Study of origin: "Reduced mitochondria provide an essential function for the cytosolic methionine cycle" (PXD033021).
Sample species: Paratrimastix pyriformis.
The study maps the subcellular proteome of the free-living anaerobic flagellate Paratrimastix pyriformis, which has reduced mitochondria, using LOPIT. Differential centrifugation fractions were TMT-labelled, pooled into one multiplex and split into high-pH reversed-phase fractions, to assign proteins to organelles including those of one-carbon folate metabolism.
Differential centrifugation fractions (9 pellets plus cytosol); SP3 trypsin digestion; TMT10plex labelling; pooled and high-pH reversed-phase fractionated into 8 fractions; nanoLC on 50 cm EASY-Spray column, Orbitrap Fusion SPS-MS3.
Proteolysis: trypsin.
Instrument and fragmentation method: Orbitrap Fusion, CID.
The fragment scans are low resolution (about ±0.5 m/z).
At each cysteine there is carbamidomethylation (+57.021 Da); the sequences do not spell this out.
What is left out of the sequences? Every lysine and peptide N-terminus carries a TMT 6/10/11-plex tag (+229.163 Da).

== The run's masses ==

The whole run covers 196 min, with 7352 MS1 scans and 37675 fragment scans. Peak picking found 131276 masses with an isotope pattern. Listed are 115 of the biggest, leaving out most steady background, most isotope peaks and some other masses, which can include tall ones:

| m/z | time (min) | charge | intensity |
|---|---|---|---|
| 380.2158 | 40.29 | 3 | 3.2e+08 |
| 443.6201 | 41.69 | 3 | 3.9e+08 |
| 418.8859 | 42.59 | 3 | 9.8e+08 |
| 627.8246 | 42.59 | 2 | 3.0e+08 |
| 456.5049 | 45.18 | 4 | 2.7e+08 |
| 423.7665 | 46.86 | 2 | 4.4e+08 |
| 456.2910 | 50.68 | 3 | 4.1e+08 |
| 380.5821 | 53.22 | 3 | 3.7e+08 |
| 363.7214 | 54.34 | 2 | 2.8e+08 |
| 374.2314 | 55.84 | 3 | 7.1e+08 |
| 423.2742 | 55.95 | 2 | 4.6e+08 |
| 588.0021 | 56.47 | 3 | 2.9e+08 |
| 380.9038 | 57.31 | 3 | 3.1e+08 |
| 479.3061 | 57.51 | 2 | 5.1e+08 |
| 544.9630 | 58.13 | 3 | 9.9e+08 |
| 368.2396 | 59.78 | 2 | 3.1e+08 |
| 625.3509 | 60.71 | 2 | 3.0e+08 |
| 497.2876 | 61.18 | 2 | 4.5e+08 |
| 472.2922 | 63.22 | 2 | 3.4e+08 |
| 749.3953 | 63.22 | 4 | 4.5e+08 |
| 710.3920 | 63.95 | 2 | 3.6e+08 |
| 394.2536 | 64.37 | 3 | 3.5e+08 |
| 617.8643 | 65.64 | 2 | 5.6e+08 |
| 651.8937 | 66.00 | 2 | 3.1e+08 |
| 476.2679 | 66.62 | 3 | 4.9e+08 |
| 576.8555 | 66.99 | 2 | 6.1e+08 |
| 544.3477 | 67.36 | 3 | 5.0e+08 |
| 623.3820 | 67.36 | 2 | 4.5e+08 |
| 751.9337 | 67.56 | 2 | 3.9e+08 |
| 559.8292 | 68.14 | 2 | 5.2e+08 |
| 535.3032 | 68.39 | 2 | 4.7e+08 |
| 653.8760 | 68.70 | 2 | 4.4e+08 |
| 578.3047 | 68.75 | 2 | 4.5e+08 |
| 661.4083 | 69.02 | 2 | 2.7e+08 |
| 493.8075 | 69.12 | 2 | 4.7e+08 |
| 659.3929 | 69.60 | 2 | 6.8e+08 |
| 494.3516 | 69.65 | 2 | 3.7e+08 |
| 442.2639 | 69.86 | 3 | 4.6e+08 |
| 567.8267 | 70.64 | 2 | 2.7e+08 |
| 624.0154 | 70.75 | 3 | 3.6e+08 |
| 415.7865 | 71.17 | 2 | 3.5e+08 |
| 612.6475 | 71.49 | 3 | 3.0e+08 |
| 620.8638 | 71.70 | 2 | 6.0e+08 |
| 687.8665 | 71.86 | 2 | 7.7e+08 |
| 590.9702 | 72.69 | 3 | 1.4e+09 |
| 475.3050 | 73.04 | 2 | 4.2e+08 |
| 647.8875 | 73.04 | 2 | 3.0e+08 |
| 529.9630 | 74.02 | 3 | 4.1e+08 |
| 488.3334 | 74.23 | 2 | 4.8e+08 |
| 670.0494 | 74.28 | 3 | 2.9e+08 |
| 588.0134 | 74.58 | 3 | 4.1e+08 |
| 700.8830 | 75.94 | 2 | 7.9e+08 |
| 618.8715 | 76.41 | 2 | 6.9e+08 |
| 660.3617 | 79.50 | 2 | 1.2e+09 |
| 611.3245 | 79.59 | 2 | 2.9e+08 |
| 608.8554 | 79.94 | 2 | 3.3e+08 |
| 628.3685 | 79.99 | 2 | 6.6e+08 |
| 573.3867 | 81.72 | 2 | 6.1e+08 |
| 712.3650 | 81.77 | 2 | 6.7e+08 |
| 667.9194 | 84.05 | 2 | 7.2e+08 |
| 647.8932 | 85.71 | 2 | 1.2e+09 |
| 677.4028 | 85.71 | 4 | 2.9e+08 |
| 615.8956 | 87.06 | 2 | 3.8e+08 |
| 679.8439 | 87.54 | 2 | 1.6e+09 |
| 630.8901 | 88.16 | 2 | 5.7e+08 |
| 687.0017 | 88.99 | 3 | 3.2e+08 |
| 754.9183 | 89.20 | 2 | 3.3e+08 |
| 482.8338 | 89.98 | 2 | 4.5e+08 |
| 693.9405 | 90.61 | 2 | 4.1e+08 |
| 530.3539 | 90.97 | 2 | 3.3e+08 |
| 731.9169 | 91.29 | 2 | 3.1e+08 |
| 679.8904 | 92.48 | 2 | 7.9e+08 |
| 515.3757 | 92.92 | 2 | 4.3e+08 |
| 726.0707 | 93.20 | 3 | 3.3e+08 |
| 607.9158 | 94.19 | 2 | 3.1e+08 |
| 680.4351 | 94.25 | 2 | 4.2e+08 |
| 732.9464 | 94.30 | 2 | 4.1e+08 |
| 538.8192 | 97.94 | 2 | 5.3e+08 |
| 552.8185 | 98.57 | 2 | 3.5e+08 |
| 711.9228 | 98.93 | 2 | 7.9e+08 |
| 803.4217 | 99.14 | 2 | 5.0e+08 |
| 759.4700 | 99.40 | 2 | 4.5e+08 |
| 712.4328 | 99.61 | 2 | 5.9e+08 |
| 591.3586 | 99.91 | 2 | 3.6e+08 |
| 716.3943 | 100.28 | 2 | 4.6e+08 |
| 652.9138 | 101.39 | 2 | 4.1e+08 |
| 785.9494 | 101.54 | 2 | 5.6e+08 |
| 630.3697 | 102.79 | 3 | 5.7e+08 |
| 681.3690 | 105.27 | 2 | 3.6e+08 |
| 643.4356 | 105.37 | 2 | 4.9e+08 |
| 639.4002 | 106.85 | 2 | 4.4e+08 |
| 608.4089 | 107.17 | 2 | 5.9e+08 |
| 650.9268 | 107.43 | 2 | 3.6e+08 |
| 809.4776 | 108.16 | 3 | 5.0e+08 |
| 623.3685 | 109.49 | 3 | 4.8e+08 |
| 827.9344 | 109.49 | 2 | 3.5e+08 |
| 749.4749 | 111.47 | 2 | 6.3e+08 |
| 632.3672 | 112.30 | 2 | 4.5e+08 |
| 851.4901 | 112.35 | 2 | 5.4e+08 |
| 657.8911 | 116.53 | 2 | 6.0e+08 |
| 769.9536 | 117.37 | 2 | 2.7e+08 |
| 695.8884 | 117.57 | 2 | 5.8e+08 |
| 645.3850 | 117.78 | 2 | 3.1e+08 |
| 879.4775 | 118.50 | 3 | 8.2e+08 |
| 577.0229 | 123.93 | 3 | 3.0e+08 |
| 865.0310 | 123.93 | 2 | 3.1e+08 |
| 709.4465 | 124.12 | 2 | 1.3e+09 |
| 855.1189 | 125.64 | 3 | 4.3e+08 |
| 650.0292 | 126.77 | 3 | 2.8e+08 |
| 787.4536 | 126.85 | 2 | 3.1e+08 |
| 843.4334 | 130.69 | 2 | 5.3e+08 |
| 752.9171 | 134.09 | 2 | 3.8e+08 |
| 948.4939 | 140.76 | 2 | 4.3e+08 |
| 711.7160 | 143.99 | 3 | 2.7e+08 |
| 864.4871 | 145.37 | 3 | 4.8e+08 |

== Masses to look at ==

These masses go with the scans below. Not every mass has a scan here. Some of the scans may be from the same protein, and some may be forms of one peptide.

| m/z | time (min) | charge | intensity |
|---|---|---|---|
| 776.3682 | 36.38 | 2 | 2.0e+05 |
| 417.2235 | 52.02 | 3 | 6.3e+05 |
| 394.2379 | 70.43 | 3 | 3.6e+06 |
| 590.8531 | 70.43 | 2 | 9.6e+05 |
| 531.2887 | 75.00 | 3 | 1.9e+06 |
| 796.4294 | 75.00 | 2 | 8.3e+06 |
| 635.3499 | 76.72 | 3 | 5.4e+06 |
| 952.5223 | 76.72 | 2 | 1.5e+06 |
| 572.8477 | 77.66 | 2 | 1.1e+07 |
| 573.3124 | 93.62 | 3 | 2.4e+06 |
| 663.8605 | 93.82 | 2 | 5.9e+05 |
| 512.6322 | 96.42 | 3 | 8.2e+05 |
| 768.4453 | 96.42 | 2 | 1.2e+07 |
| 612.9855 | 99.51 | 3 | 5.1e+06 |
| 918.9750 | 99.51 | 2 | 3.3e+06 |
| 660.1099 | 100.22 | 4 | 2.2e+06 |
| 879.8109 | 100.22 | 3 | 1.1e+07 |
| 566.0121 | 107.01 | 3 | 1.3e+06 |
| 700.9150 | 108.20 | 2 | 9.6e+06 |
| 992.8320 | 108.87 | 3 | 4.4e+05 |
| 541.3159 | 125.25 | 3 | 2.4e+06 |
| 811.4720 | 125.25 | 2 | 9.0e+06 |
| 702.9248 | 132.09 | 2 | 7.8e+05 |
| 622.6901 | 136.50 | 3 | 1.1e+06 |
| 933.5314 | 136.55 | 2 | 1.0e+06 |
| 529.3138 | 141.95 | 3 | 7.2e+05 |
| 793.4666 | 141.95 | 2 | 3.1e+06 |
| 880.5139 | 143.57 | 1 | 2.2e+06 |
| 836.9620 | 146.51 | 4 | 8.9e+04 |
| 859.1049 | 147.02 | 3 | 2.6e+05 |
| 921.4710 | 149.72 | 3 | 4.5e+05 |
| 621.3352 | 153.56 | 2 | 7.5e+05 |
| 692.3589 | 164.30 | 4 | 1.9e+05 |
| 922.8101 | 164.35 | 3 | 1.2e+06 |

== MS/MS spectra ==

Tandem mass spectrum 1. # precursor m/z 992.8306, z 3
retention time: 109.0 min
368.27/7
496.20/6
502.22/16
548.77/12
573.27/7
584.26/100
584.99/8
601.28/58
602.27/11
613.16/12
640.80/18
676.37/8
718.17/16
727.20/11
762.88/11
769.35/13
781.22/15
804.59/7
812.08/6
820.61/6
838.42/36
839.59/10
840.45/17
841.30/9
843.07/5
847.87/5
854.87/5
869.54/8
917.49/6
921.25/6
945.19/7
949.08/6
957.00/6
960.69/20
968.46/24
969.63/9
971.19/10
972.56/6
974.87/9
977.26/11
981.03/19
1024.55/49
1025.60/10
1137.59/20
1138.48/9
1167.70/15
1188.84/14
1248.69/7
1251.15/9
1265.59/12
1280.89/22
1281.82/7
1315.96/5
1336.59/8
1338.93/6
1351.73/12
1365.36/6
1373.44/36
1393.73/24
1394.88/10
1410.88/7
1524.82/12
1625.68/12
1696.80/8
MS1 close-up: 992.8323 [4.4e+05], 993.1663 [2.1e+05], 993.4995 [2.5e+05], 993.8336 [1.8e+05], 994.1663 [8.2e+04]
Peak labels:
- y5, 613.16
- y7 +PA, 781.22
- y8 +G, 838.42
- y10 +GE, 1024.55
- y11 +L, 1137.59
- y12 +Q, 1265.59
- y13 +A, 1336.59
- y14 +G, 1393.73
- y15 +M, 1524.82
- y15²⁺, 762.88
- y16 +T, 1625.68
- y17 +A, 1696.80
- y24²⁺, 1188.84
- y27²⁺ +SNV, 1338.93
- b3 +ASN, 502.22
- b4 +V, 601.28
- b6 +PA, 769.35
- b7 +A, 840.45
- b8 +Q, 968.46
- b9²⁺ +Q, 548.77
- b10 +A, 1167.70
- b11 +I, 1280.89
- b11²⁺, 640.80
- b12 +A, 1351.73
- b12²⁺, 676.37
- b18²⁺, 977.26
- b24²⁺, 1251.15
- b25²⁺ +E, 1315.96
- b26²⁺ +D, 1373.44
- y16-H2O²⁺, 804.59
- b15-H2O²⁺, 812.08
- a4, 573.27
- b4-NH3 or b10²⁺, 584.26
- b4 M+1, 602.27
- y8 M+1, 839.59
- b7 M+1, 841.30
- b8 M+1, 969.63
- y10 M+1, 1025.60
- y11 M+1, 1138.48
- b11 M+1, 1281.82
- y14 M+1, 1394.88
Peptide matches:
  ASNVPAAQQAIATMGAQLGEGPAHEDGR (0.99)
From: U-box domain-containing protein (PAPYR_1326, A0ABQ8USN4)

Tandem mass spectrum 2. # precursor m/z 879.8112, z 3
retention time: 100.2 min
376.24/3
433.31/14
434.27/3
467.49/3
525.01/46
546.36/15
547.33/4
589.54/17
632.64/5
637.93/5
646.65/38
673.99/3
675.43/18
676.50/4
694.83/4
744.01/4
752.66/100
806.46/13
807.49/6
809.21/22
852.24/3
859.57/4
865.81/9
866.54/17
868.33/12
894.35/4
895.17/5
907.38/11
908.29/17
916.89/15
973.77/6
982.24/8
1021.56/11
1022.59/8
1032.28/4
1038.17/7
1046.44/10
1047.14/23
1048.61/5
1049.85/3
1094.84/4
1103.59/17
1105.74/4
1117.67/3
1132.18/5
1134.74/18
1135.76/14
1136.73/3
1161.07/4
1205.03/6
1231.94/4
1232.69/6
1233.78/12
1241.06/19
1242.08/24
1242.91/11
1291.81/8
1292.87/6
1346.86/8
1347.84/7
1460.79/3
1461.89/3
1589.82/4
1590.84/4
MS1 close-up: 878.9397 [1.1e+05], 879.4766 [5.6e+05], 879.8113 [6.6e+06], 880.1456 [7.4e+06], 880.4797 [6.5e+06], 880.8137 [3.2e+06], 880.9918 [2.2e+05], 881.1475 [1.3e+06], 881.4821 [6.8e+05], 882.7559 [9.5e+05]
Peak labels:
- y1 +K, 376.24
- y2 +G, 433.31
- y3 +L, 546.36
- y4 +E, 675.43
- y5 +M, 806.46
- y7 +NT, 1021.56
- y8 +L, 1134.74
- y10 +PD, 1346.86
- y10²⁺, 673.99
- y11 +N, 1460.79
- y12 +E, 1589.82
- b4²⁺, 467.49
- b5 +D, 1048.61
- b5²⁺, 525.01
- b6²⁺ +E, 589.54
- b7 +N, 1291.81
- b7²⁺, 646.65
- b8²⁺ +P, 694.83
- b9²⁺ +D, 752.66
- b10²⁺ +L, 809.21
- b11²⁺ +N, 865.81
- b12²⁺ +T, 916.89
- b13²⁺ +M, 982.24
- b14²⁺ +E, 1046.44
- y6 or b12-H2O²⁺, 907.38
- y2 M+1, 434.27
- y3 M+1, 547.33
- y4 M+1, 676.50
- y5 M+1, 807.49
- y8 M+1, 1135.76
- b7 M+1, 1292.87
- y10 M+1, 1347.84
- y12 M+1, 1590.84
Peptide matches:
  AQFKDENPDLNTMELGK (0.99)
From: Thioredoxin reductase (PAPYR_1168, A0ABQ8US97)

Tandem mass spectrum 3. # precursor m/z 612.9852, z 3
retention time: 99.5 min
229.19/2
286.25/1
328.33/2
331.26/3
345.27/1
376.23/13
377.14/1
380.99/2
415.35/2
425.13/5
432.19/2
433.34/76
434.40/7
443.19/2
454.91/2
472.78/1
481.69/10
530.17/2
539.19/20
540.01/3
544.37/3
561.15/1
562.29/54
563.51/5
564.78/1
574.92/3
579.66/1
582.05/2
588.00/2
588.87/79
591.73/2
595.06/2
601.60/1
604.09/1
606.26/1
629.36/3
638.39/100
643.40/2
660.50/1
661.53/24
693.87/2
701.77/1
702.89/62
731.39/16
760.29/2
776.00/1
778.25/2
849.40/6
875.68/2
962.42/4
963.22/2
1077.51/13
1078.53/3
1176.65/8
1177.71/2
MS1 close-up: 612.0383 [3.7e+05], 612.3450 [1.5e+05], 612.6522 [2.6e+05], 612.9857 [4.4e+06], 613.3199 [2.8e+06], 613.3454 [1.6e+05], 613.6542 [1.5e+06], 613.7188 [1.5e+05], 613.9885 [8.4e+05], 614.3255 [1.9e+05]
Peak labels:
- y1 +K, 376.23
- y2 +G, 433.34
- y3 +E, 562.29
- y4 +V, 661.53
- y4²⁺, 331.26
- y6 +DV, 875.68
- b5, 778.25
- b6 +A, 849.40
- b6²⁺, 425.13
- b7 +L, 962.42
- b7²⁺, 481.69
- b8 +D, 1077.51
- b8²⁺, 539.19
- b9 +V, 1176.65
- b9²⁺, 588.87
- b10²⁺ +V, 638.39
- b11²⁺ +E, 702.89
- b12²⁺ +G, 731.39
- y3-H2O, 544.37
- b10-H2O²⁺, 629.36
- b11-H2O²⁺, 693.87
- y1 M+1, 377.14
- y2 M+1, 434.40
- b8 M+1, 1078.53
- b9 M+1, 1177.71
Peptide matches:
  DTCGDALDVVEGK (0.99)
From: Molybdenum cofactor sulfurase (PAPYR_1951, A0ABQ8USH1)

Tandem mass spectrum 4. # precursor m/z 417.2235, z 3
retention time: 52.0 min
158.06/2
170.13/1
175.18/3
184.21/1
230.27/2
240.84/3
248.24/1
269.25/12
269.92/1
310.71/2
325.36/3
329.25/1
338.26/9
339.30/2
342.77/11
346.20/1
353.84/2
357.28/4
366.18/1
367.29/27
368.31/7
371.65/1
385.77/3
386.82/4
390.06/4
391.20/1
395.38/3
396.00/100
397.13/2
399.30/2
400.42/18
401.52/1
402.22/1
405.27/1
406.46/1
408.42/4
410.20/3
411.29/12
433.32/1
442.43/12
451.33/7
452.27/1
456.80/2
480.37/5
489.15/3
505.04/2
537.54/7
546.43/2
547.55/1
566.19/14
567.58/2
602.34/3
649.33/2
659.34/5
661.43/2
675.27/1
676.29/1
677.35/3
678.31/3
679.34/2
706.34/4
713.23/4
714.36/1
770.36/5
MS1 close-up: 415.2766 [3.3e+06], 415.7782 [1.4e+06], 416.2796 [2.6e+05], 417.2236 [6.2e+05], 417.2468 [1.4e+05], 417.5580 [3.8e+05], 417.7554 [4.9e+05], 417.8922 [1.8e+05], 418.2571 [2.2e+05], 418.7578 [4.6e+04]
Peak labels:
- y1 +R, 175.18
- y2 +Y, 338.26
- y3 +I, 451.33
- y5²⁺ +M(ox)D, 357.28
- y6 +G, 770.36
- y6²⁺, 385.77
- y7²⁺ +L, 442.43
- b1 +H, 367.29
- b2 +L, 480.37
- b3²⁺ +G, 269.25
- b4²⁺ +M(ox), 342.77
- b5²⁺ +D, 400.42
- b6²⁺ +I, 456.80
- parent-H2O³⁺, 411.29
- b1 M+1, 368.31
- y3 M+1, 452.27
Peptide matches:
  HLGM(ox)DIYR (0.99)
From: Phosphatidylinositol phosphate kinase (PAPYR_7422, A0ABQ8UEF2)

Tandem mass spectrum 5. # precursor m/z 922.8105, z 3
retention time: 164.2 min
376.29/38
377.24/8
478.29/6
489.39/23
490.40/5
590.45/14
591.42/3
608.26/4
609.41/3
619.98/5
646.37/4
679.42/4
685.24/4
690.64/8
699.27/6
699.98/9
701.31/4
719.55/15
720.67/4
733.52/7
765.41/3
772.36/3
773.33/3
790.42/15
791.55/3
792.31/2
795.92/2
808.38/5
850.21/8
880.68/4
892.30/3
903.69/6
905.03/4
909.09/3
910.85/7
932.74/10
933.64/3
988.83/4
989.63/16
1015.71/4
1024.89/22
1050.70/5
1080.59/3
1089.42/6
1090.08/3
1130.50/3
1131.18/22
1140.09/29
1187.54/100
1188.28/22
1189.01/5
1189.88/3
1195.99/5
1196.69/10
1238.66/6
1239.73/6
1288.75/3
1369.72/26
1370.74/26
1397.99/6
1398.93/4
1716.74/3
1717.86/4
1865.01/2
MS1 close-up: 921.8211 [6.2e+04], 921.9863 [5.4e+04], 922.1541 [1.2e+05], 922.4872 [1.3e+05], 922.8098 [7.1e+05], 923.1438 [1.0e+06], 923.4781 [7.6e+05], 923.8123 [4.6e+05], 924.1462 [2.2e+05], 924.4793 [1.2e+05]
Peak labels:
- y1 +K, 376.29
- y2 +L, 489.39
- y3 +T, 590.45
- y4 +E, 719.55
- y5 +A, 790.42
- y6 +L, 903.69
- y7 +F, 1050.70
- y11²⁺, 765.41
- b2 +FT, 478.29
- b4 +PA, 646.37
- b5 +S, 733.52
- b9, 1238.66
- b10 +M, 1369.72
- b13 +PSY, 1716.74
- b14²⁺ +F, 932.74
- b16²⁺ +LA, 1024.89
- b13-H2O²⁺, 850.21
- b16-H2O²⁺, 1015.71
- y2 M+1, 490.40
- y3 M+1, 591.42
- y4 M+1, 720.67
- y5 M+1, 791.55
- b10 M+1, 1370.74
Peptide matches:
  FTPASFNDEMPSYFLAETLK (0.99)
From: alpha-1,2-Mannosidase (PAPYR_5169, A0ABQ8UKF1)

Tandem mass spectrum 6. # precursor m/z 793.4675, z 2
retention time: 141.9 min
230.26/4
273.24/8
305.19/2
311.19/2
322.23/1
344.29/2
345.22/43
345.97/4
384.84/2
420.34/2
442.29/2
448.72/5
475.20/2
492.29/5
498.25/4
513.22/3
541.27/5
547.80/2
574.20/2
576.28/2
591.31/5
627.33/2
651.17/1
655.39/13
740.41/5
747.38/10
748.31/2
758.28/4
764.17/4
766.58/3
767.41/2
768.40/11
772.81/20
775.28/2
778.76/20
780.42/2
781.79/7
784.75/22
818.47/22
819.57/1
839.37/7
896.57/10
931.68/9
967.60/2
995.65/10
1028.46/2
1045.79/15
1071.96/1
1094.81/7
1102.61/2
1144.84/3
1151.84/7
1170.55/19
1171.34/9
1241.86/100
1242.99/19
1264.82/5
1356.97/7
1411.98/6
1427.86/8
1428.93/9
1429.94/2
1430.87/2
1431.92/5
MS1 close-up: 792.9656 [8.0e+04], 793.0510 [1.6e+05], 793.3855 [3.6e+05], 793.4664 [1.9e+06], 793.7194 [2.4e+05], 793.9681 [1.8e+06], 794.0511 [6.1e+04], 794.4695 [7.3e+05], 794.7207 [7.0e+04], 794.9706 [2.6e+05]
Peak labels:
- y2 +FR, 322.23
- y4 +GI, 492.29
- y5 +V, 591.31
- y6²⁺ +V, 345.97
- y7 +G, 747.38
- y8 +A, 818.47
- y9 +I, 931.68
- y10 +N, 1045.79
- y11 +V, 1144.84
- y12 +P, 1241.86
- b1 +D, 345.22
- b2 +P, 442.29
- b3 +V, 541.27
- b4 +N, 655.39
- b5 +I, 768.40
- b6 +A, 839.37
- b7 +G, 896.57
- b8 +V, 995.65
- b9 +V, 1094.81
- b10 +G, 1151.84
- b11 +I, 1264.82
- b12 +F, 1411.98
- y2-NH3, 305.19
- y4-NH3, 475.20
- a5, 740.41
- parent-H2O²⁺, 784.75
- y7 M+1, 748.31
- y8 M+1, 819.57
- y12 M+1, 1242.99
Peptide matches:
  DPVNIAGVVGIFR (0.99)
From: Phosphatidylinositol phosphate kinase (PAPYR_7422, A0ABQ8UEF2)

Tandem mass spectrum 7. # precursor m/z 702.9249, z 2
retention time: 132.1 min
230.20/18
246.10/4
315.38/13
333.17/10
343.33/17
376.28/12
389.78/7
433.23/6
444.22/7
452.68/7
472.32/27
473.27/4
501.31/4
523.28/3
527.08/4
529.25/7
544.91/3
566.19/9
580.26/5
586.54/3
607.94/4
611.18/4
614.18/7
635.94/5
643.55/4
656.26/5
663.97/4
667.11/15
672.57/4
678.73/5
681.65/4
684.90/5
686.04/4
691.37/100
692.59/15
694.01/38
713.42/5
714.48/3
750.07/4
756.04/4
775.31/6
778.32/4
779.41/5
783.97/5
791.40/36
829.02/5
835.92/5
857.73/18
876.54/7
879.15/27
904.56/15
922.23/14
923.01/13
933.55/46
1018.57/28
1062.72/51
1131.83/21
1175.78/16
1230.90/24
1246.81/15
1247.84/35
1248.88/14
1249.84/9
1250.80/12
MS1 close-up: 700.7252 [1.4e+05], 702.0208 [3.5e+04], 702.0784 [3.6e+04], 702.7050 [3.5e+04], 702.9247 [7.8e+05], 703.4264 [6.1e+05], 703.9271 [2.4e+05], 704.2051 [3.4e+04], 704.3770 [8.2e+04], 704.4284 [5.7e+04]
Peak labels:
- y6, 713.42
- y8 +GY, 933.55
- y9 +E, 1062.72
- b1 +I, 343.33
- b2 +E, 472.32
- b3 +G, 529.25
- b5 +YV, 791.40
- b6 +L, 904.56
- b7 +N, 1018.57
- b8 +L, 1131.83
- b9 +V, 1230.90
- a1, 315.38
- a2, 444.22
- parent-H2O²⁺, 694.01
- b2 M+1, 473.27
Peptide matches:
  IEGYVLNLVR (0.99)
From: DUF4200 domain-containing protein (PAPYR_8424, A0ABQ8UC75)

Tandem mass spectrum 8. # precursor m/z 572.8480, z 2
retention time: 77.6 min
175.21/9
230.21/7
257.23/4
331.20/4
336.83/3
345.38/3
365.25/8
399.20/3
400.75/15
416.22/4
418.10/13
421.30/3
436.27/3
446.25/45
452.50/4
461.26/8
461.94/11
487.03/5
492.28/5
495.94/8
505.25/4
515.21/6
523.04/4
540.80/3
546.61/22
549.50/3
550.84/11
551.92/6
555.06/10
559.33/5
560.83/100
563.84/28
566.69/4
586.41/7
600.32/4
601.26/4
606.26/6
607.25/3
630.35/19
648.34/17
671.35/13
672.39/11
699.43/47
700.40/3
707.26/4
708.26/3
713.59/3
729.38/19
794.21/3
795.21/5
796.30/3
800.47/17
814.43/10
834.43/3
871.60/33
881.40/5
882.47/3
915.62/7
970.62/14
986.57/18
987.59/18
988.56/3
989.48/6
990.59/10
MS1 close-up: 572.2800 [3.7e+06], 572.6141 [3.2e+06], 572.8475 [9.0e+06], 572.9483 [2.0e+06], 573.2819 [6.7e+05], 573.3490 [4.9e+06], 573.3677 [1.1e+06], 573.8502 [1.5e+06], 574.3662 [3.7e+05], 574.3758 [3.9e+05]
Peak labels:
- y1 +R, 175.21
- y4 +AAV, 416.22
- y6 +AV, 586.41
- y7 +L, 699.43
- y8 +D, 814.43
- b1 +T, 331.20
- b2 +D, 446.25
- b3 +L, 559.33
- b4 +A, 630.35
- b5 +V, 729.38
- b6 +A, 800.47
- b7 +A, 871.60
- b8 +V, 970.62
- y2-NH3, 257.23
- a2, 418.10
- parent-H2O²⁺, 563.84
- y7 M+1, 700.40
Peptide matches:
  TDLAVAAVR (0.99)
From: Molybdenum cofactor sulfurase (PAPYR_1951, A0ABQ8USH1)

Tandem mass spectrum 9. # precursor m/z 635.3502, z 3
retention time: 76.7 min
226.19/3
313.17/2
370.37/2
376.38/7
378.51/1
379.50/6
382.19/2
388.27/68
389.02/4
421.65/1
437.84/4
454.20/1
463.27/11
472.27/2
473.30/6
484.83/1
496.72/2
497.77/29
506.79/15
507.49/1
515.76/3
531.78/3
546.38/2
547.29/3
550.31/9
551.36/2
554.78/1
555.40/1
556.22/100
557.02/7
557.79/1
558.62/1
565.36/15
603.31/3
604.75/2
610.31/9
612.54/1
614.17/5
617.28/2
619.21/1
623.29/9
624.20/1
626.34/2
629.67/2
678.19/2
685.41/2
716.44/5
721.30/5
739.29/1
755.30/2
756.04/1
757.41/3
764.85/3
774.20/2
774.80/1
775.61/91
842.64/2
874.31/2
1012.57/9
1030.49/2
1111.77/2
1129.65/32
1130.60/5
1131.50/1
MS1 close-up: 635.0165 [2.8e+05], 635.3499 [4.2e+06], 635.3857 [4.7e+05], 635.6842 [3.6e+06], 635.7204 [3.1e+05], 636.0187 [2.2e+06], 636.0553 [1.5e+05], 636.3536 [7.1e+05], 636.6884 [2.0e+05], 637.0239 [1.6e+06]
Peak labels:
- y1 +K, 376.38
- y2 +S, 463.27
- y3 +S, 550.31
- y5 +PQ, 775.61
- y5²⁺, 388.27
- y6²⁺ +V, 437.84
- y8²⁺ +TS, 531.78
- b8, 1030.49
- b8²⁺, 515.76
- b9 +V, 1129.65
- b9²⁺, 565.36
- b10²⁺ +P, 614.17
- b13²⁺ +QSS, 764.85
- y5-H2O, 757.41
- b8-H2O, 1012.57
- b8-H2O²⁺, 506.79
- b9-H2O²⁺, 556.22
- parent-H2O³⁺, 629.67
- y3 M+1, 551.36
- b9 M+1, 1130.60
Peptide matches:
  DLPAESTSVPQSSK (0.99)
From: Thioredoxin reductase (PAPYR_1168, A0ABQ8US97)

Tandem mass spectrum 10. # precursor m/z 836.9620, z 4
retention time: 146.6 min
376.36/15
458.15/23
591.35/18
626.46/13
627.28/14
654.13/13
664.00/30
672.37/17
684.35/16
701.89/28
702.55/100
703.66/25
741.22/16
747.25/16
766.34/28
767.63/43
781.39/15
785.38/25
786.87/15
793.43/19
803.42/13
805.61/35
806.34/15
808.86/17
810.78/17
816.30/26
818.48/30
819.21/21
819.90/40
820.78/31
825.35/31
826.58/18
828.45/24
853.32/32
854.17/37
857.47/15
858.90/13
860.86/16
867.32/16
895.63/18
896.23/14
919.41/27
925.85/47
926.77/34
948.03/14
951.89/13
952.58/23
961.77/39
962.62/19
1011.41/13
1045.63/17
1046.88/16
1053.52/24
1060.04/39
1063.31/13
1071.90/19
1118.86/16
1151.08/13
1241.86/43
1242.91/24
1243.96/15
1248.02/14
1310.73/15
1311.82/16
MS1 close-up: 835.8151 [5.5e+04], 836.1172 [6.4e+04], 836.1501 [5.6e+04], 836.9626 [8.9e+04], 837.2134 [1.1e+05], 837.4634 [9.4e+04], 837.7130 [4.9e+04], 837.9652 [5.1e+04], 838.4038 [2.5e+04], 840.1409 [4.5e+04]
Against scan 6, the neutral mass is about 1758.90 Da heavier. Recurring here: scan 6's y5, y7, y8, y10 and y12.
Peak labels:
- y5, 591.35
- y7 +GV, 747.25
- y8 +A, 818.48
- y10 +NI, 1045.63
- y12 +PV, 1241.86
- y14²⁺ +KD, 857.47
- y15²⁺ +H, 925.85
- y16²⁺ +A, 961.77
- b4, 766.34
- b5 +S, 853.32
- b9, 1310.73
- b12²⁺ +IAH, 816.30
- b16²⁺, 1151.08
- b16³⁺, 767.63
- b17³⁺ +N, 805.61
- y6-H2O, 672.37
- y12 M+1, 1242.91
Peptide matches:
  EFFISPCAEIAHKDPVNIAGVVGIFR (0.99)
From: Phosphatidylinositol phosphate kinase (PAPYR_7422, A0ABQ8UEF2)

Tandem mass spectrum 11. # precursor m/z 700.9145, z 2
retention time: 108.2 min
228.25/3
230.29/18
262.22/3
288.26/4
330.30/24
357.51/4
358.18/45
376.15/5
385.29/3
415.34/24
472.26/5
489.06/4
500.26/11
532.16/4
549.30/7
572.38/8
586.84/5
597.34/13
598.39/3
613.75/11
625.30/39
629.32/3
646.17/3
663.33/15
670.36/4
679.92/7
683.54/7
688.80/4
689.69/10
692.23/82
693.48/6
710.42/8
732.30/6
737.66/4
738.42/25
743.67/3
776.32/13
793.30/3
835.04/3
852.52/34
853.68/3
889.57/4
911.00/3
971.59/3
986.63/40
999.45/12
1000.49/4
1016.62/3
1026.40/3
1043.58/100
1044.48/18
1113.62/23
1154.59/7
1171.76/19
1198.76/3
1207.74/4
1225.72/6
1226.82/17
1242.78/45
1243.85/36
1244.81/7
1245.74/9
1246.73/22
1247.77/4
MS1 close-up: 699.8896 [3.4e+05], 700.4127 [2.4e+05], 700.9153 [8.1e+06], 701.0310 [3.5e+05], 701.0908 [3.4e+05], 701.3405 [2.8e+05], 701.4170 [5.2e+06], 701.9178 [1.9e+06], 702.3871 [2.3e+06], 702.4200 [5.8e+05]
Peak labels:
- y2 +LR, 288.26
- y4 +FN, 549.30
- y5 +N, 663.33
- y6 +L, 776.32
- y7 +I, 889.57
- y8 +P, 986.63
- y9 +G, 1043.58
- b1 +Q, 358.18
- b2 +G, 415.34
- b4 +PI, 625.30
- b5 +L, 738.42
- b6 +N, 852.52
- b7 +F, 999.45
- b8 +N, 1113.62
- b9 +L, 1226.82
- y3-NH3, 385.29
- a1, 330.30
- a4, 597.34
- a5, 710.42
- a7, 971.59
- a9, 1198.76
- parent-H2O²⁺, 692.23
- b6 M+1, 853.68
- b7 M+1, 1000.49
- y9 M+1, 1044.48
Peptide matches:
  QGPILNFNLR (0.99)
From: Molybdenum cofactor sulfurase (PAPYR_1951, A0ABQ8USH1)

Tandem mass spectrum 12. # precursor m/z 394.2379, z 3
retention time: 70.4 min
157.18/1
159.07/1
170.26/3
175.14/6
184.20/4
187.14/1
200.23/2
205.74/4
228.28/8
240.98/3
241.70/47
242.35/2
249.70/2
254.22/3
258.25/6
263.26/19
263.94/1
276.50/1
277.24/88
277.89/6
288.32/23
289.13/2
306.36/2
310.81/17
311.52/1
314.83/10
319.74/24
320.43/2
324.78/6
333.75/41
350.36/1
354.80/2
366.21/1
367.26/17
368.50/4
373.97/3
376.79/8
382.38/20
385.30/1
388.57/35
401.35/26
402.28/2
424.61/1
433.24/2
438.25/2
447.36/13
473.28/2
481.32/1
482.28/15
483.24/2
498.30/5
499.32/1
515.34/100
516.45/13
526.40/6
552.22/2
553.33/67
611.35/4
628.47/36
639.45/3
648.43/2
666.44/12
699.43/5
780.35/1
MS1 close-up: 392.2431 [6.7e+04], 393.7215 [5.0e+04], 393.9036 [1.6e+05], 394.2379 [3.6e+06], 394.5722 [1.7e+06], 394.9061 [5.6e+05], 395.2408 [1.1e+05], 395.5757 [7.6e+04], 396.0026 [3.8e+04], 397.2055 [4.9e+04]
Peak labels:
- y1 +R, 175.14
- y2 +L, 288.32
- y3 +L, 401.35
- y4 +N, 515.34
- y4²⁺, 258.25
- y5 +L, 628.47
- y5²⁺, 314.83
- y6 +A, 699.43
- b1 +H, 367.26
- b1²⁺, 184.20
- b2 +D, 482.28
- b2²⁺, 241.70
- b3 +A, 553.33
- b3²⁺, 277.24
- b4 +L, 666.44
- b4²⁺, 333.75
- b6²⁺ +NL, 447.36
- y4-NH3, 498.30
- parent-H2O³⁺, 388.57
- y3 M+1, 402.28
- b2 M+1, 483.24
- y4-NH3 M+1, 499.32
- y4 M+1, 516.45
Peptide matches:
  HDALNLLR (0.99)
From: Molybdenum cofactor sulfurase (PAPYR_1951, A0ABQ8USH1)

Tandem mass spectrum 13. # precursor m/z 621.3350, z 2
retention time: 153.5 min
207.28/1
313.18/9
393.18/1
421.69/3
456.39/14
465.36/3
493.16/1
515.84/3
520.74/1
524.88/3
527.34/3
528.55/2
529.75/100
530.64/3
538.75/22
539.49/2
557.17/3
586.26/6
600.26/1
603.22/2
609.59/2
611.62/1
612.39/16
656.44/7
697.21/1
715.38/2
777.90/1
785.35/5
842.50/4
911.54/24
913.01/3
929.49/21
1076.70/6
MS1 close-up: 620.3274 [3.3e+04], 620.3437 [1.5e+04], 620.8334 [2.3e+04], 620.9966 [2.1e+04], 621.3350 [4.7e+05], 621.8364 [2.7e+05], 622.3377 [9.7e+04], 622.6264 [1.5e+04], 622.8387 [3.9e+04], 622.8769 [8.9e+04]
Peak labels:
- y2 +FF, 313.18
- y5 +EGS, 586.26
- y6 +E, 715.38
- b3 +ALL, 527.34
- b4 +E, 656.44
- b5 +E, 785.35
- b6 +G, 842.50
- b7 +S, 929.49
- b8 +F, 1076.70
- b7-H2O, 911.54
- parent-H2O²⁺, 612.39
Peptide matches:
  ALLEEGSFF (0.99)
From: Phosphatidylinositol phosphate kinase (PAPYR_7422, A0ABQ8UEF2)

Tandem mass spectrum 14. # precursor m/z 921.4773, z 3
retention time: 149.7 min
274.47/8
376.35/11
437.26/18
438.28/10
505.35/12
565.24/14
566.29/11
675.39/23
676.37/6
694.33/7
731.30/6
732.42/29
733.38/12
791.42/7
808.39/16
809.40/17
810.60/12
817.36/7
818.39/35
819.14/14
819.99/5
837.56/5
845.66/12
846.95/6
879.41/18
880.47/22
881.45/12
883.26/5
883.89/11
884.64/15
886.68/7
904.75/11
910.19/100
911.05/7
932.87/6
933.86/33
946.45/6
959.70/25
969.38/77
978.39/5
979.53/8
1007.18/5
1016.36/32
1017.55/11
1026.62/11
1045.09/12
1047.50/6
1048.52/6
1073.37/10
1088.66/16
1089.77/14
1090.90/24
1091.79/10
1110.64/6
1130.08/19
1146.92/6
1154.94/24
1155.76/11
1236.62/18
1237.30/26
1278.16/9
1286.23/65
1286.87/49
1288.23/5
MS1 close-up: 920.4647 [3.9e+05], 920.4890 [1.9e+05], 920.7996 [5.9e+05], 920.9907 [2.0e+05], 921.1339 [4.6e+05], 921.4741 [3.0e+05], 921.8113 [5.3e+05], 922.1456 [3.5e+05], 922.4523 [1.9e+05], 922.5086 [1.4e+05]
Peak labels:
- y1 +K, 376.35
- y2 +E, 505.35
- y4 +GL, 675.39
- y5 +G, 732.42
- y6 +I, 845.66
- y14²⁺, 809.40
- b5, 817.36
- b6 +E, 946.45
- b8 +AA, 1088.66
- b16²⁺, 910.19
- b17²⁺ +V, 959.70
- b18²⁺ +I, 1016.36
- b20²⁺ +GG, 1073.37
- b18-H2O²⁺, 1007.18
- y5 M+1, 733.38
Peptide matches:
  LMETIEAAGGGDEAEDVIGGLEK (0.90)
From: Mhck ef2 kinase domain family protein (PAPYR_2637, A0ABQ8UPS9)

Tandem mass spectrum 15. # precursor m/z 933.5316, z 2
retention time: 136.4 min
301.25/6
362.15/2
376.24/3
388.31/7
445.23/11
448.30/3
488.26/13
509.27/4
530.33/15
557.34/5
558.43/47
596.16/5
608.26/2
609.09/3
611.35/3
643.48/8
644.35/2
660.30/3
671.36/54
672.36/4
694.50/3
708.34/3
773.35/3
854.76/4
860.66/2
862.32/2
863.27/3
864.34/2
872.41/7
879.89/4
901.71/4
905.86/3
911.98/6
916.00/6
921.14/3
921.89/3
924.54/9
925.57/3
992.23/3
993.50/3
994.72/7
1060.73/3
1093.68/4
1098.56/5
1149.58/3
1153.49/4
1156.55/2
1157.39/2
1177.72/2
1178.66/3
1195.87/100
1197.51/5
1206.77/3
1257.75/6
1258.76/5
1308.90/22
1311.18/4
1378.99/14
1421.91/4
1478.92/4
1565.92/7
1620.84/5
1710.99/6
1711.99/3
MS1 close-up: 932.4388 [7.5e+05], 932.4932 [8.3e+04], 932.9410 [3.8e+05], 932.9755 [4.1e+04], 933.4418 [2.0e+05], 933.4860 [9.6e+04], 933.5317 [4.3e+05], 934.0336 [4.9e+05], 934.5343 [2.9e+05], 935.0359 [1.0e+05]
Peak labels:
- y4, 488.26
- y6 +GD, 660.30
- y7 +L, 773.35
- y8 +V, 872.41
- y10 +PE, 1098.56
- y11 +P, 1195.87
- y12 +L, 1308.90
- y13 +I, 1421.91
- y14 +G, 1478.92
- y15 +S, 1565.92
- b1 +A, 301.25
- b2 +S, 388.31
- b3 +G, 445.23
- b4 +I, 558.43
- b5 +L, 671.36
- b8 +PPE, 994.72
- b9 +V, 1093.68
- b10 +L, 1206.77
- b12 +GD, 1378.99
- b14 +LE, 1620.84
- y11-H2O, 1177.72
- a4, 530.33
- parent-H2O²⁺, 924.54
- b5 M+1, 672.36
Peptide matches:
  ASGILPPEVLGDLEAR (0.99)
From: Spt4/RpoE2 zinc finger domain-containing protein (PAPYR_6167, A0ABQ8UG09)

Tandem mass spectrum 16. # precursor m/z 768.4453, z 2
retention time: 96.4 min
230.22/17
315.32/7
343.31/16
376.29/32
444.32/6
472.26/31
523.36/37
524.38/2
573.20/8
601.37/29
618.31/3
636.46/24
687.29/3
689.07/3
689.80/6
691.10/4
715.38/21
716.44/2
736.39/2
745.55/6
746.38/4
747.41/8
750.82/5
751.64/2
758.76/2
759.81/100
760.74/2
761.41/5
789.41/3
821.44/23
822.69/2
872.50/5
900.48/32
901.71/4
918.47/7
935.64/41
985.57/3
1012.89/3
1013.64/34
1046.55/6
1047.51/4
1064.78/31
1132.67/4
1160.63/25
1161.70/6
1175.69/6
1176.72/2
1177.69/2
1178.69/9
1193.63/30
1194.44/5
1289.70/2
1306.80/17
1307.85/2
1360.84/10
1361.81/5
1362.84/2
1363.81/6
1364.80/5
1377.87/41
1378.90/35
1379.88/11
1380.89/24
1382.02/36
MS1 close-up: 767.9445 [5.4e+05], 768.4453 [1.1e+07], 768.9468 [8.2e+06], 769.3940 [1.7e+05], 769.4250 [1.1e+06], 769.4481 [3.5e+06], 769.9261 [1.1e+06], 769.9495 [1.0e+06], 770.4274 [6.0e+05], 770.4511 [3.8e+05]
Peak labels:
- y1 +K, 376.29
- y2 +F, 523.36
- y3 +L, 636.46
- y5 +GQ, 821.44
- y6 +N, 935.64
- y7 +E, 1064.78
- y8 +E, 1193.63
- b1 +L, 343.31
- b2 +E, 472.26
- b3 +E, 601.37
- b4 +N, 715.38
- b6 +GQ, 900.48
- b7 +L, 1013.64
- b8 +F, 1160.63
- y4-NH3, 747.41
- y6-NH3, 918.47
- y7-H2O, 1046.55
- y8-H2O, 1175.69
- a1, 315.32
- a2, 444.32
- a6, 872.50
- a7, 985.57
- a8, 1132.67
- parent-H2O²⁺, 759.81
- y2 M+1, 524.38
- b4 M+1, 716.44
- b8 M+1, 1161.70
- y8 M+1, 1194.44
Peptide matches:
  LEENGQLFK (0.99)
From: V-type proton ATPase subunit G (PAPYR_2501, A0ABQ8URV0)

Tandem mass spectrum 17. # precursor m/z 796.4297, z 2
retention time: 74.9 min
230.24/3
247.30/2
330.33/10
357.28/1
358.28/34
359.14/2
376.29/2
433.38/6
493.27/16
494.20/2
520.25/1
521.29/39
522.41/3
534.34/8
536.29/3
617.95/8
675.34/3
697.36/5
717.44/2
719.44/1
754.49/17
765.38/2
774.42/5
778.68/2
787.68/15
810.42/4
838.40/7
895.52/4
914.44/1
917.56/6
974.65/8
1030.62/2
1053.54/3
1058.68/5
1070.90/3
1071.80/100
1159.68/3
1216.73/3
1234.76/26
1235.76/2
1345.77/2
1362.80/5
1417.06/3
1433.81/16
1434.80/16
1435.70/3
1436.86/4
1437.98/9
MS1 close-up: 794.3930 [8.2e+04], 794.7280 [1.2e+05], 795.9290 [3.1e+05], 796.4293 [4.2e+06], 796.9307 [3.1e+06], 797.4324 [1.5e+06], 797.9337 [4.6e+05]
Peak labels:
- y1 +K, 376.29
- y2 +G, 433.38
- y3 +T, 534.34
- y4 +Y, 697.36
- y5 +G, 754.49
- y6 +Y, 917.56
- y7 +G, 974.65
- y8 +P, 1071.80
- y8²⁺, 536.29
- y9 +Y, 1234.76
- y9²⁺, 617.95
- b1 +Q, 358.28
- b2 +Y, 521.29
- b4 +PG, 675.34
- b5 +Y, 838.40
- b6 +G, 895.52
- b7 +Y, 1058.68
- b8 +T, 1159.68
- y8-H2O, 1053.54
- a1, 330.33
- a2, 493.27
- a5, 810.42
- parent-H2O²⁺, 787.68
- b1 M+1, 359.14
- b2 M+1, 522.41
- y9 M+1, 1235.76
Peptide matches:
  QYPGYGYTGK (0.99)
From: Molybdenum cofactor sulfurase (PAPYR_1951, A0ABQ8USH1)

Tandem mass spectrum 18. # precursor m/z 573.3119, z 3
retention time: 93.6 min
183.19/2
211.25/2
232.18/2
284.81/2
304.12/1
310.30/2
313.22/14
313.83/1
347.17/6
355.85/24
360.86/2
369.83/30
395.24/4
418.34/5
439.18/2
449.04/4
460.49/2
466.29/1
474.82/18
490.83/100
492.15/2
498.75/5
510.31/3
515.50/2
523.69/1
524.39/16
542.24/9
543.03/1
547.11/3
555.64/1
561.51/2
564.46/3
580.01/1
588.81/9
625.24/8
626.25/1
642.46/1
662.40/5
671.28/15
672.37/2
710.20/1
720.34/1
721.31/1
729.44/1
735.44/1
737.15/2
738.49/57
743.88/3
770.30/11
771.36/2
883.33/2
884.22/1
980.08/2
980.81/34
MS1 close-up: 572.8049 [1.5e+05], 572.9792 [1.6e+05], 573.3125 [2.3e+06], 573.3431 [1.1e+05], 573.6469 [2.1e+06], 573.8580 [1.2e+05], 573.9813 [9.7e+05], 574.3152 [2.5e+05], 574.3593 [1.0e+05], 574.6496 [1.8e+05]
Peak labels:
- y2 +GR, 232.18
- y3 +Y, 395.24
- y4 +F, 542.24
- y5 +E, 671.28
- y6 +V, 770.30
- y7 +L, 883.33
- y8 +P, 980.81
- y8²⁺, 490.83
- b3²⁺ +HSN, 284.81
- b4 +G, 625.24
- b4²⁺, 313.22
- b5 +L, 738.49
- b5²⁺, 369.83
- b6²⁺ +P, 418.34
- b7²⁺ +L, 474.82
- b8²⁺ +V, 524.39
- b9²⁺ +E, 588.81
- b10²⁺ +F, 662.40
- b11²⁺ +Y, 743.88
- b4 M+1, 626.25
- y5 M+1, 672.37
- y6 M+1, 771.36
- y7 M+1, 884.22
Peptide matches:
  HSNGLPLVEFYGR (0.99)
From: Molybdenum cofactor sulfurase (PAPYR_1951, A0ABQ8USH1)

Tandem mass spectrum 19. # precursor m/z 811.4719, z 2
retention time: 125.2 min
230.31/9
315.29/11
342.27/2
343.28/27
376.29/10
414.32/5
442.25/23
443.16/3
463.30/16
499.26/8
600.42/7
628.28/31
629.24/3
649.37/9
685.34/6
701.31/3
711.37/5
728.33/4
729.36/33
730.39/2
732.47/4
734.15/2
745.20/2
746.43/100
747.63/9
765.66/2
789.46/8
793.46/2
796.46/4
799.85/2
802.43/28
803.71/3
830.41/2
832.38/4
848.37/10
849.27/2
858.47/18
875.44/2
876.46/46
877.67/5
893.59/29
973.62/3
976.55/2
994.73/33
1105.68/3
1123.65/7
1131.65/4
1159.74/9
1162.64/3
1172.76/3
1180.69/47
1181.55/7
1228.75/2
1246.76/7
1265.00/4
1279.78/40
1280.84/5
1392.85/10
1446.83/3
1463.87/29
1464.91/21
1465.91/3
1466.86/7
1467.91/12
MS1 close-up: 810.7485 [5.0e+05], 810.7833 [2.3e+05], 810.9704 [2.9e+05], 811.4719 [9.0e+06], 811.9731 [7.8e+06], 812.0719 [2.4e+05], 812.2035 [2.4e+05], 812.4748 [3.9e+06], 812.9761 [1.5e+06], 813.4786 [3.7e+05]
Peak labels:
- y1 +K, 376.29
- y2 +S, 463.30
- y3 +W, 649.37
- y4 +P, 746.43
- y5 +F, 893.59
- y6 +T, 994.73
- y7 +E, 1123.65
- y8 +G, 1180.69
- y9 +V, 1279.78
- b1 +L, 343.28
- b2 +V, 442.25
- b3 +G, 499.26
- b4 +E, 628.28
- b5 +T, 729.36
- b6 +F, 876.46
- b7 +P, 973.62
- b8 +W, 1159.74
- b9 +S, 1246.76
- y4-H2O, 728.33
- y5-H2O, 875.44
- y6-H2O, 976.55
- y7-H2O, 1105.68
- y8-H2O, 1162.64
- b5-H2O, 711.37
- b6-H2O, 858.47
- b9-H2O, 1228.75
- a1, 315.29
- a2, 414.32
- a4, 600.42
- a8, 1131.65
- parent-H2O²⁺, 802.43
- b2 M+1, 443.16
- b4 M+1, 629.24
- b5 M+1, 730.39
- y4 M+1, 747.63
- y8 M+1, 1181.55
- y9 M+1, 1280.84
Peptide matches:
  LVGETFPWSK (0.99)
From: Molybdenum cofactor sulfurase (PAPYR_1951, A0ABQ8USH1)

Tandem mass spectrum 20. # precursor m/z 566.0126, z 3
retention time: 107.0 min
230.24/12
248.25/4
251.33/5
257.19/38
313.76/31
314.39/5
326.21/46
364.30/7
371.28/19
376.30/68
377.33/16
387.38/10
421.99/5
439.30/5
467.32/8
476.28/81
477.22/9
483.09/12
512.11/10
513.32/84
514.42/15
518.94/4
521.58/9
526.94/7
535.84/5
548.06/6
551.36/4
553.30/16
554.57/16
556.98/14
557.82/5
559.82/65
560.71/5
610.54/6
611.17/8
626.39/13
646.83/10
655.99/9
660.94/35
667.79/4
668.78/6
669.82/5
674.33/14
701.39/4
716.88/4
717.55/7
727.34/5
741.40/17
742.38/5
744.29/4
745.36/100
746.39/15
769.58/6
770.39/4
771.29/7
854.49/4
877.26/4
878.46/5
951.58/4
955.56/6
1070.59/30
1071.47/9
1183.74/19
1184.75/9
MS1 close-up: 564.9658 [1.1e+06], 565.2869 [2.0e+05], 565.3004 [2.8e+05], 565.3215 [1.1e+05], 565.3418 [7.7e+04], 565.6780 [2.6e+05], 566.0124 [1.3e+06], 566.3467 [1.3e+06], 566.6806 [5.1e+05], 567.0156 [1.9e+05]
Peak labels:
- y1 +K, 376.30
- y2 +H, 513.32
- y2²⁺, 257.19
- y3 +L, 626.39
- y3²⁺, 313.76
- y4 +D, 741.40
- y4²⁺, 371.28
- y5 +L, 854.49
- y6 +P, 951.58
- y7²⁺ +A, 512.11
- b4, 674.33
- b5 +A, 745.36
- b7 +PL, 955.56
- b8 +D, 1070.59
- b8²⁺, 535.84
- b9 +L, 1183.74
- y6-H2O²⁺, 467.32
- y8-H2O²⁺, 553.30
- b5-H2O²⁺, 364.30
- b8-H2O²⁺, 526.94
- b2 or y6²⁺, 476.28
- y1 M+1, 377.33
- y2 M+1, 514.42
- y4 M+1, 742.38
- b5 M+1, 746.39
- b8 M+1, 1071.47
- b9 M+1, 1184.75
Peptide matches:
  FVPTAPLDLHK (0.99)
From: Molybdenum cofactor sulfurase (PAPYR_1951, A0ABQ8USH1)

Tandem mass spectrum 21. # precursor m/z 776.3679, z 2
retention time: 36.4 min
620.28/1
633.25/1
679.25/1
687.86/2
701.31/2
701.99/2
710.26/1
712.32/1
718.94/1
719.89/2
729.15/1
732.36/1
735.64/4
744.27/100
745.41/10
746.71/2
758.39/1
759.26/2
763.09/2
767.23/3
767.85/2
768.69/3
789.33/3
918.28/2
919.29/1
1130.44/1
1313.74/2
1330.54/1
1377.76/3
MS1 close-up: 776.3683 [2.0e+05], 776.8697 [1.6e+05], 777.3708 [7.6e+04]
Peak labels:
- y8, 789.33
- b11, 1377.76
- parent-H2O²⁺, 767.23
Peptide matches:
  QM(ox)EEGVAANSDR (0.90)
From: V-type proton ATPase subunit G (PAPYR_2501, A0ABQ8URV0)

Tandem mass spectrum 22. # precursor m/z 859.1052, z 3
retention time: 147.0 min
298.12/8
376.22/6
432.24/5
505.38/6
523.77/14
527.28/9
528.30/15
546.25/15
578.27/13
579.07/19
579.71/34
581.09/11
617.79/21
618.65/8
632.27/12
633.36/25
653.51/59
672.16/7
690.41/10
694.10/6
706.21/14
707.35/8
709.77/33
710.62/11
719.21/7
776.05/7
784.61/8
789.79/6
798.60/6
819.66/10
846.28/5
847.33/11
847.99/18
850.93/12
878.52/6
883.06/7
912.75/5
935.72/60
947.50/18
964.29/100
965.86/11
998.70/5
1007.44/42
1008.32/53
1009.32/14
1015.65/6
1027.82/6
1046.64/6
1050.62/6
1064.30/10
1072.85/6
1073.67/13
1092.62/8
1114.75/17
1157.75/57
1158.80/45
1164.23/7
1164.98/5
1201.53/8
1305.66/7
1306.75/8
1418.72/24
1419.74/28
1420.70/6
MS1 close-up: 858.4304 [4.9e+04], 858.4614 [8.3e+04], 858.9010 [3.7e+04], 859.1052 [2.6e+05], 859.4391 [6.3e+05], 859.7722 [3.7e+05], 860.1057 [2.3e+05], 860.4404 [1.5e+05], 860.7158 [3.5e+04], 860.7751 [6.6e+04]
Peak labels:
- y5, 578.27
- y6 +Q, 706.21
- y7 +I, 819.66
- y9 +GA, 947.50
- y11 +PL, 1157.75
- y11²⁺, 579.71
- y15²⁺, 784.61
- b7, 1008.32
- b9²⁺ +PE, 617.79
- b10 +A, 1305.66
- b10²⁺, 653.51
- b11 +I, 1418.72
- b11²⁺, 709.77
- b16²⁺, 935.72
- b18-H2O²⁺, 1064.30
- b19-H2O²⁺, 1092.62
- y6 M+1, 707.35
- b7 M+1, 1009.32
- y11 M+1, 1158.80
Peptide matches:
  MGFEGPCPEAIPLGAIQFGQAR (0.90)
From: U-box domain-containing protein (PAPYR_1326, A0ABQ8USN4)

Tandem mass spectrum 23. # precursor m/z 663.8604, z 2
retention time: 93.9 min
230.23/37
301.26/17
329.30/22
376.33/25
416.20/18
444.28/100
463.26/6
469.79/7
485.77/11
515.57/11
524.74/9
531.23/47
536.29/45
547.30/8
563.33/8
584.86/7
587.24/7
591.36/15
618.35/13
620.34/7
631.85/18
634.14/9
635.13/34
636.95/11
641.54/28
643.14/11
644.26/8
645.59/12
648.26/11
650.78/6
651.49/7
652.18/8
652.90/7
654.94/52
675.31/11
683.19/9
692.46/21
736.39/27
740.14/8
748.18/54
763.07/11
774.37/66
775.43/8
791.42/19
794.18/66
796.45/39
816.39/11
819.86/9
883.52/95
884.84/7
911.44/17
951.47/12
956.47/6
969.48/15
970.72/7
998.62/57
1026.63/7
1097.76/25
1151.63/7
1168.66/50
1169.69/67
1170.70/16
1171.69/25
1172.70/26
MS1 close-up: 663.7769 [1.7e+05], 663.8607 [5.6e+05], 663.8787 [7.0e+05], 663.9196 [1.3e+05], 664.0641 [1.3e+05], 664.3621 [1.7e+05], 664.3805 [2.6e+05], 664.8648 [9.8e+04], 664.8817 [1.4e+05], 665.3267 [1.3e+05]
Peak labels:
- y1 +K, 376.33
- y2 +C, 536.29
- y4 +LF, 796.45
- y5 +D, 911.44
- y6 +D, 1026.63
- b1 +A, 301.26
- b2 +D, 416.20
- b3 +D, 531.23
- b5 +LF, 791.42
- b6 +C, 951.47
- parent-H2O²⁺, 654.94
Peptide matches:
  ADDLFCK (0.90)
From: U-box domain-containing protein (PAPYR_1326, A0ABQ8USN4)

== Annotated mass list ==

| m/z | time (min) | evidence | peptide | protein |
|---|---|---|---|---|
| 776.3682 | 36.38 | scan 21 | QM(ox)EEGVAANSDR | V-type proton ATPase subunit G (A0ABQ8URV0) |
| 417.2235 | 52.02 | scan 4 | HLGM(ox)DIYR | Phosphatidylinositol phosphate kinase (A0ABQ8UEF2) |
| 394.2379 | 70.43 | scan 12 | HDALNLLR | Molybdenum cofactor sulfurase (A0ABQ8USH1) |
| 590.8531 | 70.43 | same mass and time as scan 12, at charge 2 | HDALNLLR | Molybdenum cofactor sulfurase (A0ABQ8USH1) |
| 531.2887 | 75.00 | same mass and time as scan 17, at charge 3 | QYPGYGYTGK | Molybdenum cofactor sulfurase (A0ABQ8USH1) |
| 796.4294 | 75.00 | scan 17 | QYPGYGYTGK | Molybdenum cofactor sulfurase (A0ABQ8USH1) |
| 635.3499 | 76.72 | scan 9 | DLPAESTSVPQSSK | Thioredoxin reductase (A0ABQ8US97) |
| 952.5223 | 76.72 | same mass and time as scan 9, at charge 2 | DLPAESTSVPQSSK | Thioredoxin reductase (A0ABQ8US97) |
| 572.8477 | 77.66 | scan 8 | TDLAVAAVR | Molybdenum cofactor sulfurase (A0ABQ8USH1) |
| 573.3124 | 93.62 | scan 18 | HSNGLPLVEFYGR | Molybdenum cofactor sulfurase (A0ABQ8USH1) |
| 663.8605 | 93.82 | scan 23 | ADDLFCK | U-box domain-containing protein (A0ABQ8USN4) |
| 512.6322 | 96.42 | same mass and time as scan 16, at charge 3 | LEENGQLFK | V-type proton ATPase subunit G (A0ABQ8URV0) |
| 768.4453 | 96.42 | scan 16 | LEENGQLFK | V-type proton ATPase subunit G (A0ABQ8URV0) |
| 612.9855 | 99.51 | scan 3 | DTCGDALDVVEGK | Molybdenum cofactor sulfurase (A0ABQ8USH1) |
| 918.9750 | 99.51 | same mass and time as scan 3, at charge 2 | DTCGDALDVVEGK | Molybdenum cofactor sulfurase (A0ABQ8USH1) |
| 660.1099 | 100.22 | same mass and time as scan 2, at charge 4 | AQFKDENPDLNTMELGK | Thioredoxin reductase (A0ABQ8US97) |
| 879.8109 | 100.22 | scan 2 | AQFKDENPDLNTMELGK | Thioredoxin reductase (A0ABQ8US97) |
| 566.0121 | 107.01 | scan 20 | FVPTAPLDLHK | Molybdenum cofactor sulfurase (A0ABQ8USH1) |
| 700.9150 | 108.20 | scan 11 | QGPILNFNLR | Molybdenum cofactor sulfurase (A0ABQ8USH1) |
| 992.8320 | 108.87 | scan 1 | ASNVPAAQQAIATMGAQLGEGPAHEDGR | U-box domain-containing protein (A0ABQ8USN4) |
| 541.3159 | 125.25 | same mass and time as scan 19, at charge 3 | LVGETFPWSK | Molybdenum cofactor sulfurase (A0ABQ8USH1) |
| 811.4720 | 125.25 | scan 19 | LVGETFPWSK | Molybdenum cofactor sulfurase (A0ABQ8USH1) |
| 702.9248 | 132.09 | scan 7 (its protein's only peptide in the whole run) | IEGYVLNLVR | DUF4200 domain-containing protein (A0ABQ8UC75) (rests on one peptide) |
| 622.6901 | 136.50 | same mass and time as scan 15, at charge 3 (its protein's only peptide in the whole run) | ASGILPPEVLGDLEAR | Spt4/RpoE2 zinc finger domain-containing protein (A0ABQ8UG09) (rests on one peptide) |
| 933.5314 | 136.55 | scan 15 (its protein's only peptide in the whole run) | ASGILPPEVLGDLEAR | Spt4/RpoE2 zinc finger domain-containing protein (A0ABQ8UG09) (rests on one peptide) |
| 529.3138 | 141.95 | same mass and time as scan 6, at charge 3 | DPVNIAGVVGIFR | Phosphatidylinositol phosphate kinase (A0ABQ8UEF2) |
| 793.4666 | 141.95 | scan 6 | DPVNIAGVVGIFR | Phosphatidylinositol phosphate kinase (A0ABQ8UEF2) |
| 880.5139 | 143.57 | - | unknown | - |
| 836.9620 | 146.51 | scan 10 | EFFISPCAEIAHKDPVNIAGVVGIFR | Phosphatidylinositol phosphate kinase (A0ABQ8UEF2) |
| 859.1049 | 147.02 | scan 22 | MGFEGPCPEAIPLGAIQFGQAR | U-box domain-containing protein (A0ABQ8USN4) |
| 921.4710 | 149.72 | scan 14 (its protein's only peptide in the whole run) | LMETIEAAGGGDEAEDVIGGLEK | Mhck ef2 kinase domain family protein (A0ABQ8UPS9) (rests on one peptide) |
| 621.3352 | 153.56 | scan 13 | ALLEEGSFF | Phosphatidylinositol phosphate kinase (A0ABQ8UEF2) |
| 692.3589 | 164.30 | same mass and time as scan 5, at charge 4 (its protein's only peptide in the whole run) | FTPASFNDEMPSYFLAETLK | alpha-1,2-Mannosidase (A0ABQ8UKF1) (rests on one peptide) |
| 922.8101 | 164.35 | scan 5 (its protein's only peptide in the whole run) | FTPASFNDEMPSYFLAETLK | alpha-1,2-Mannosidase (A0ABQ8UKF1) (rests on one peptide) |

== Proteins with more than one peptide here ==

- Scans 1, 22 and 23: 3 peptides of U-box domain-containing protein (PAPYR_1326, A0ABQ8USN4). These scans cover residues 695-716, 783-810 and 875-881 of its 1086 residues.
- Scans 2 and 9: 2 peptides of Thioredoxin reductase (PAPYR_1168, A0ABQ8US97). These scans cover residues 31-44 and 106-122 of its 208 residues.
- Scans 3, 8, 11, 12, 17, 18, 19 and 20: 8 peptides of Molybdenum cofactor sulfurase (PAPYR_1951, A0ABQ8USH1). These scans cover residues 72-81, 137-145, 173-182, 339-349, 376-383, 460-472, 481-490 and 543-555 of its 598 residues.
- Scans 4, 6, 10 and 13: 4 peptides of Phosphatidylinositol phosphate kinase (PAPYR_7422, A0ABQ8UEF2). These scans cover residues 1543-1568, 1587-1594 and 1625-1633 of its 1685 residues.
- Scans 16 and 21: 2 peptides of V-type proton ATPase subunit G (PAPYR_2501, A0ABQ8URV0). These scans cover residues 82-90 and 92-103 of its 125 residues.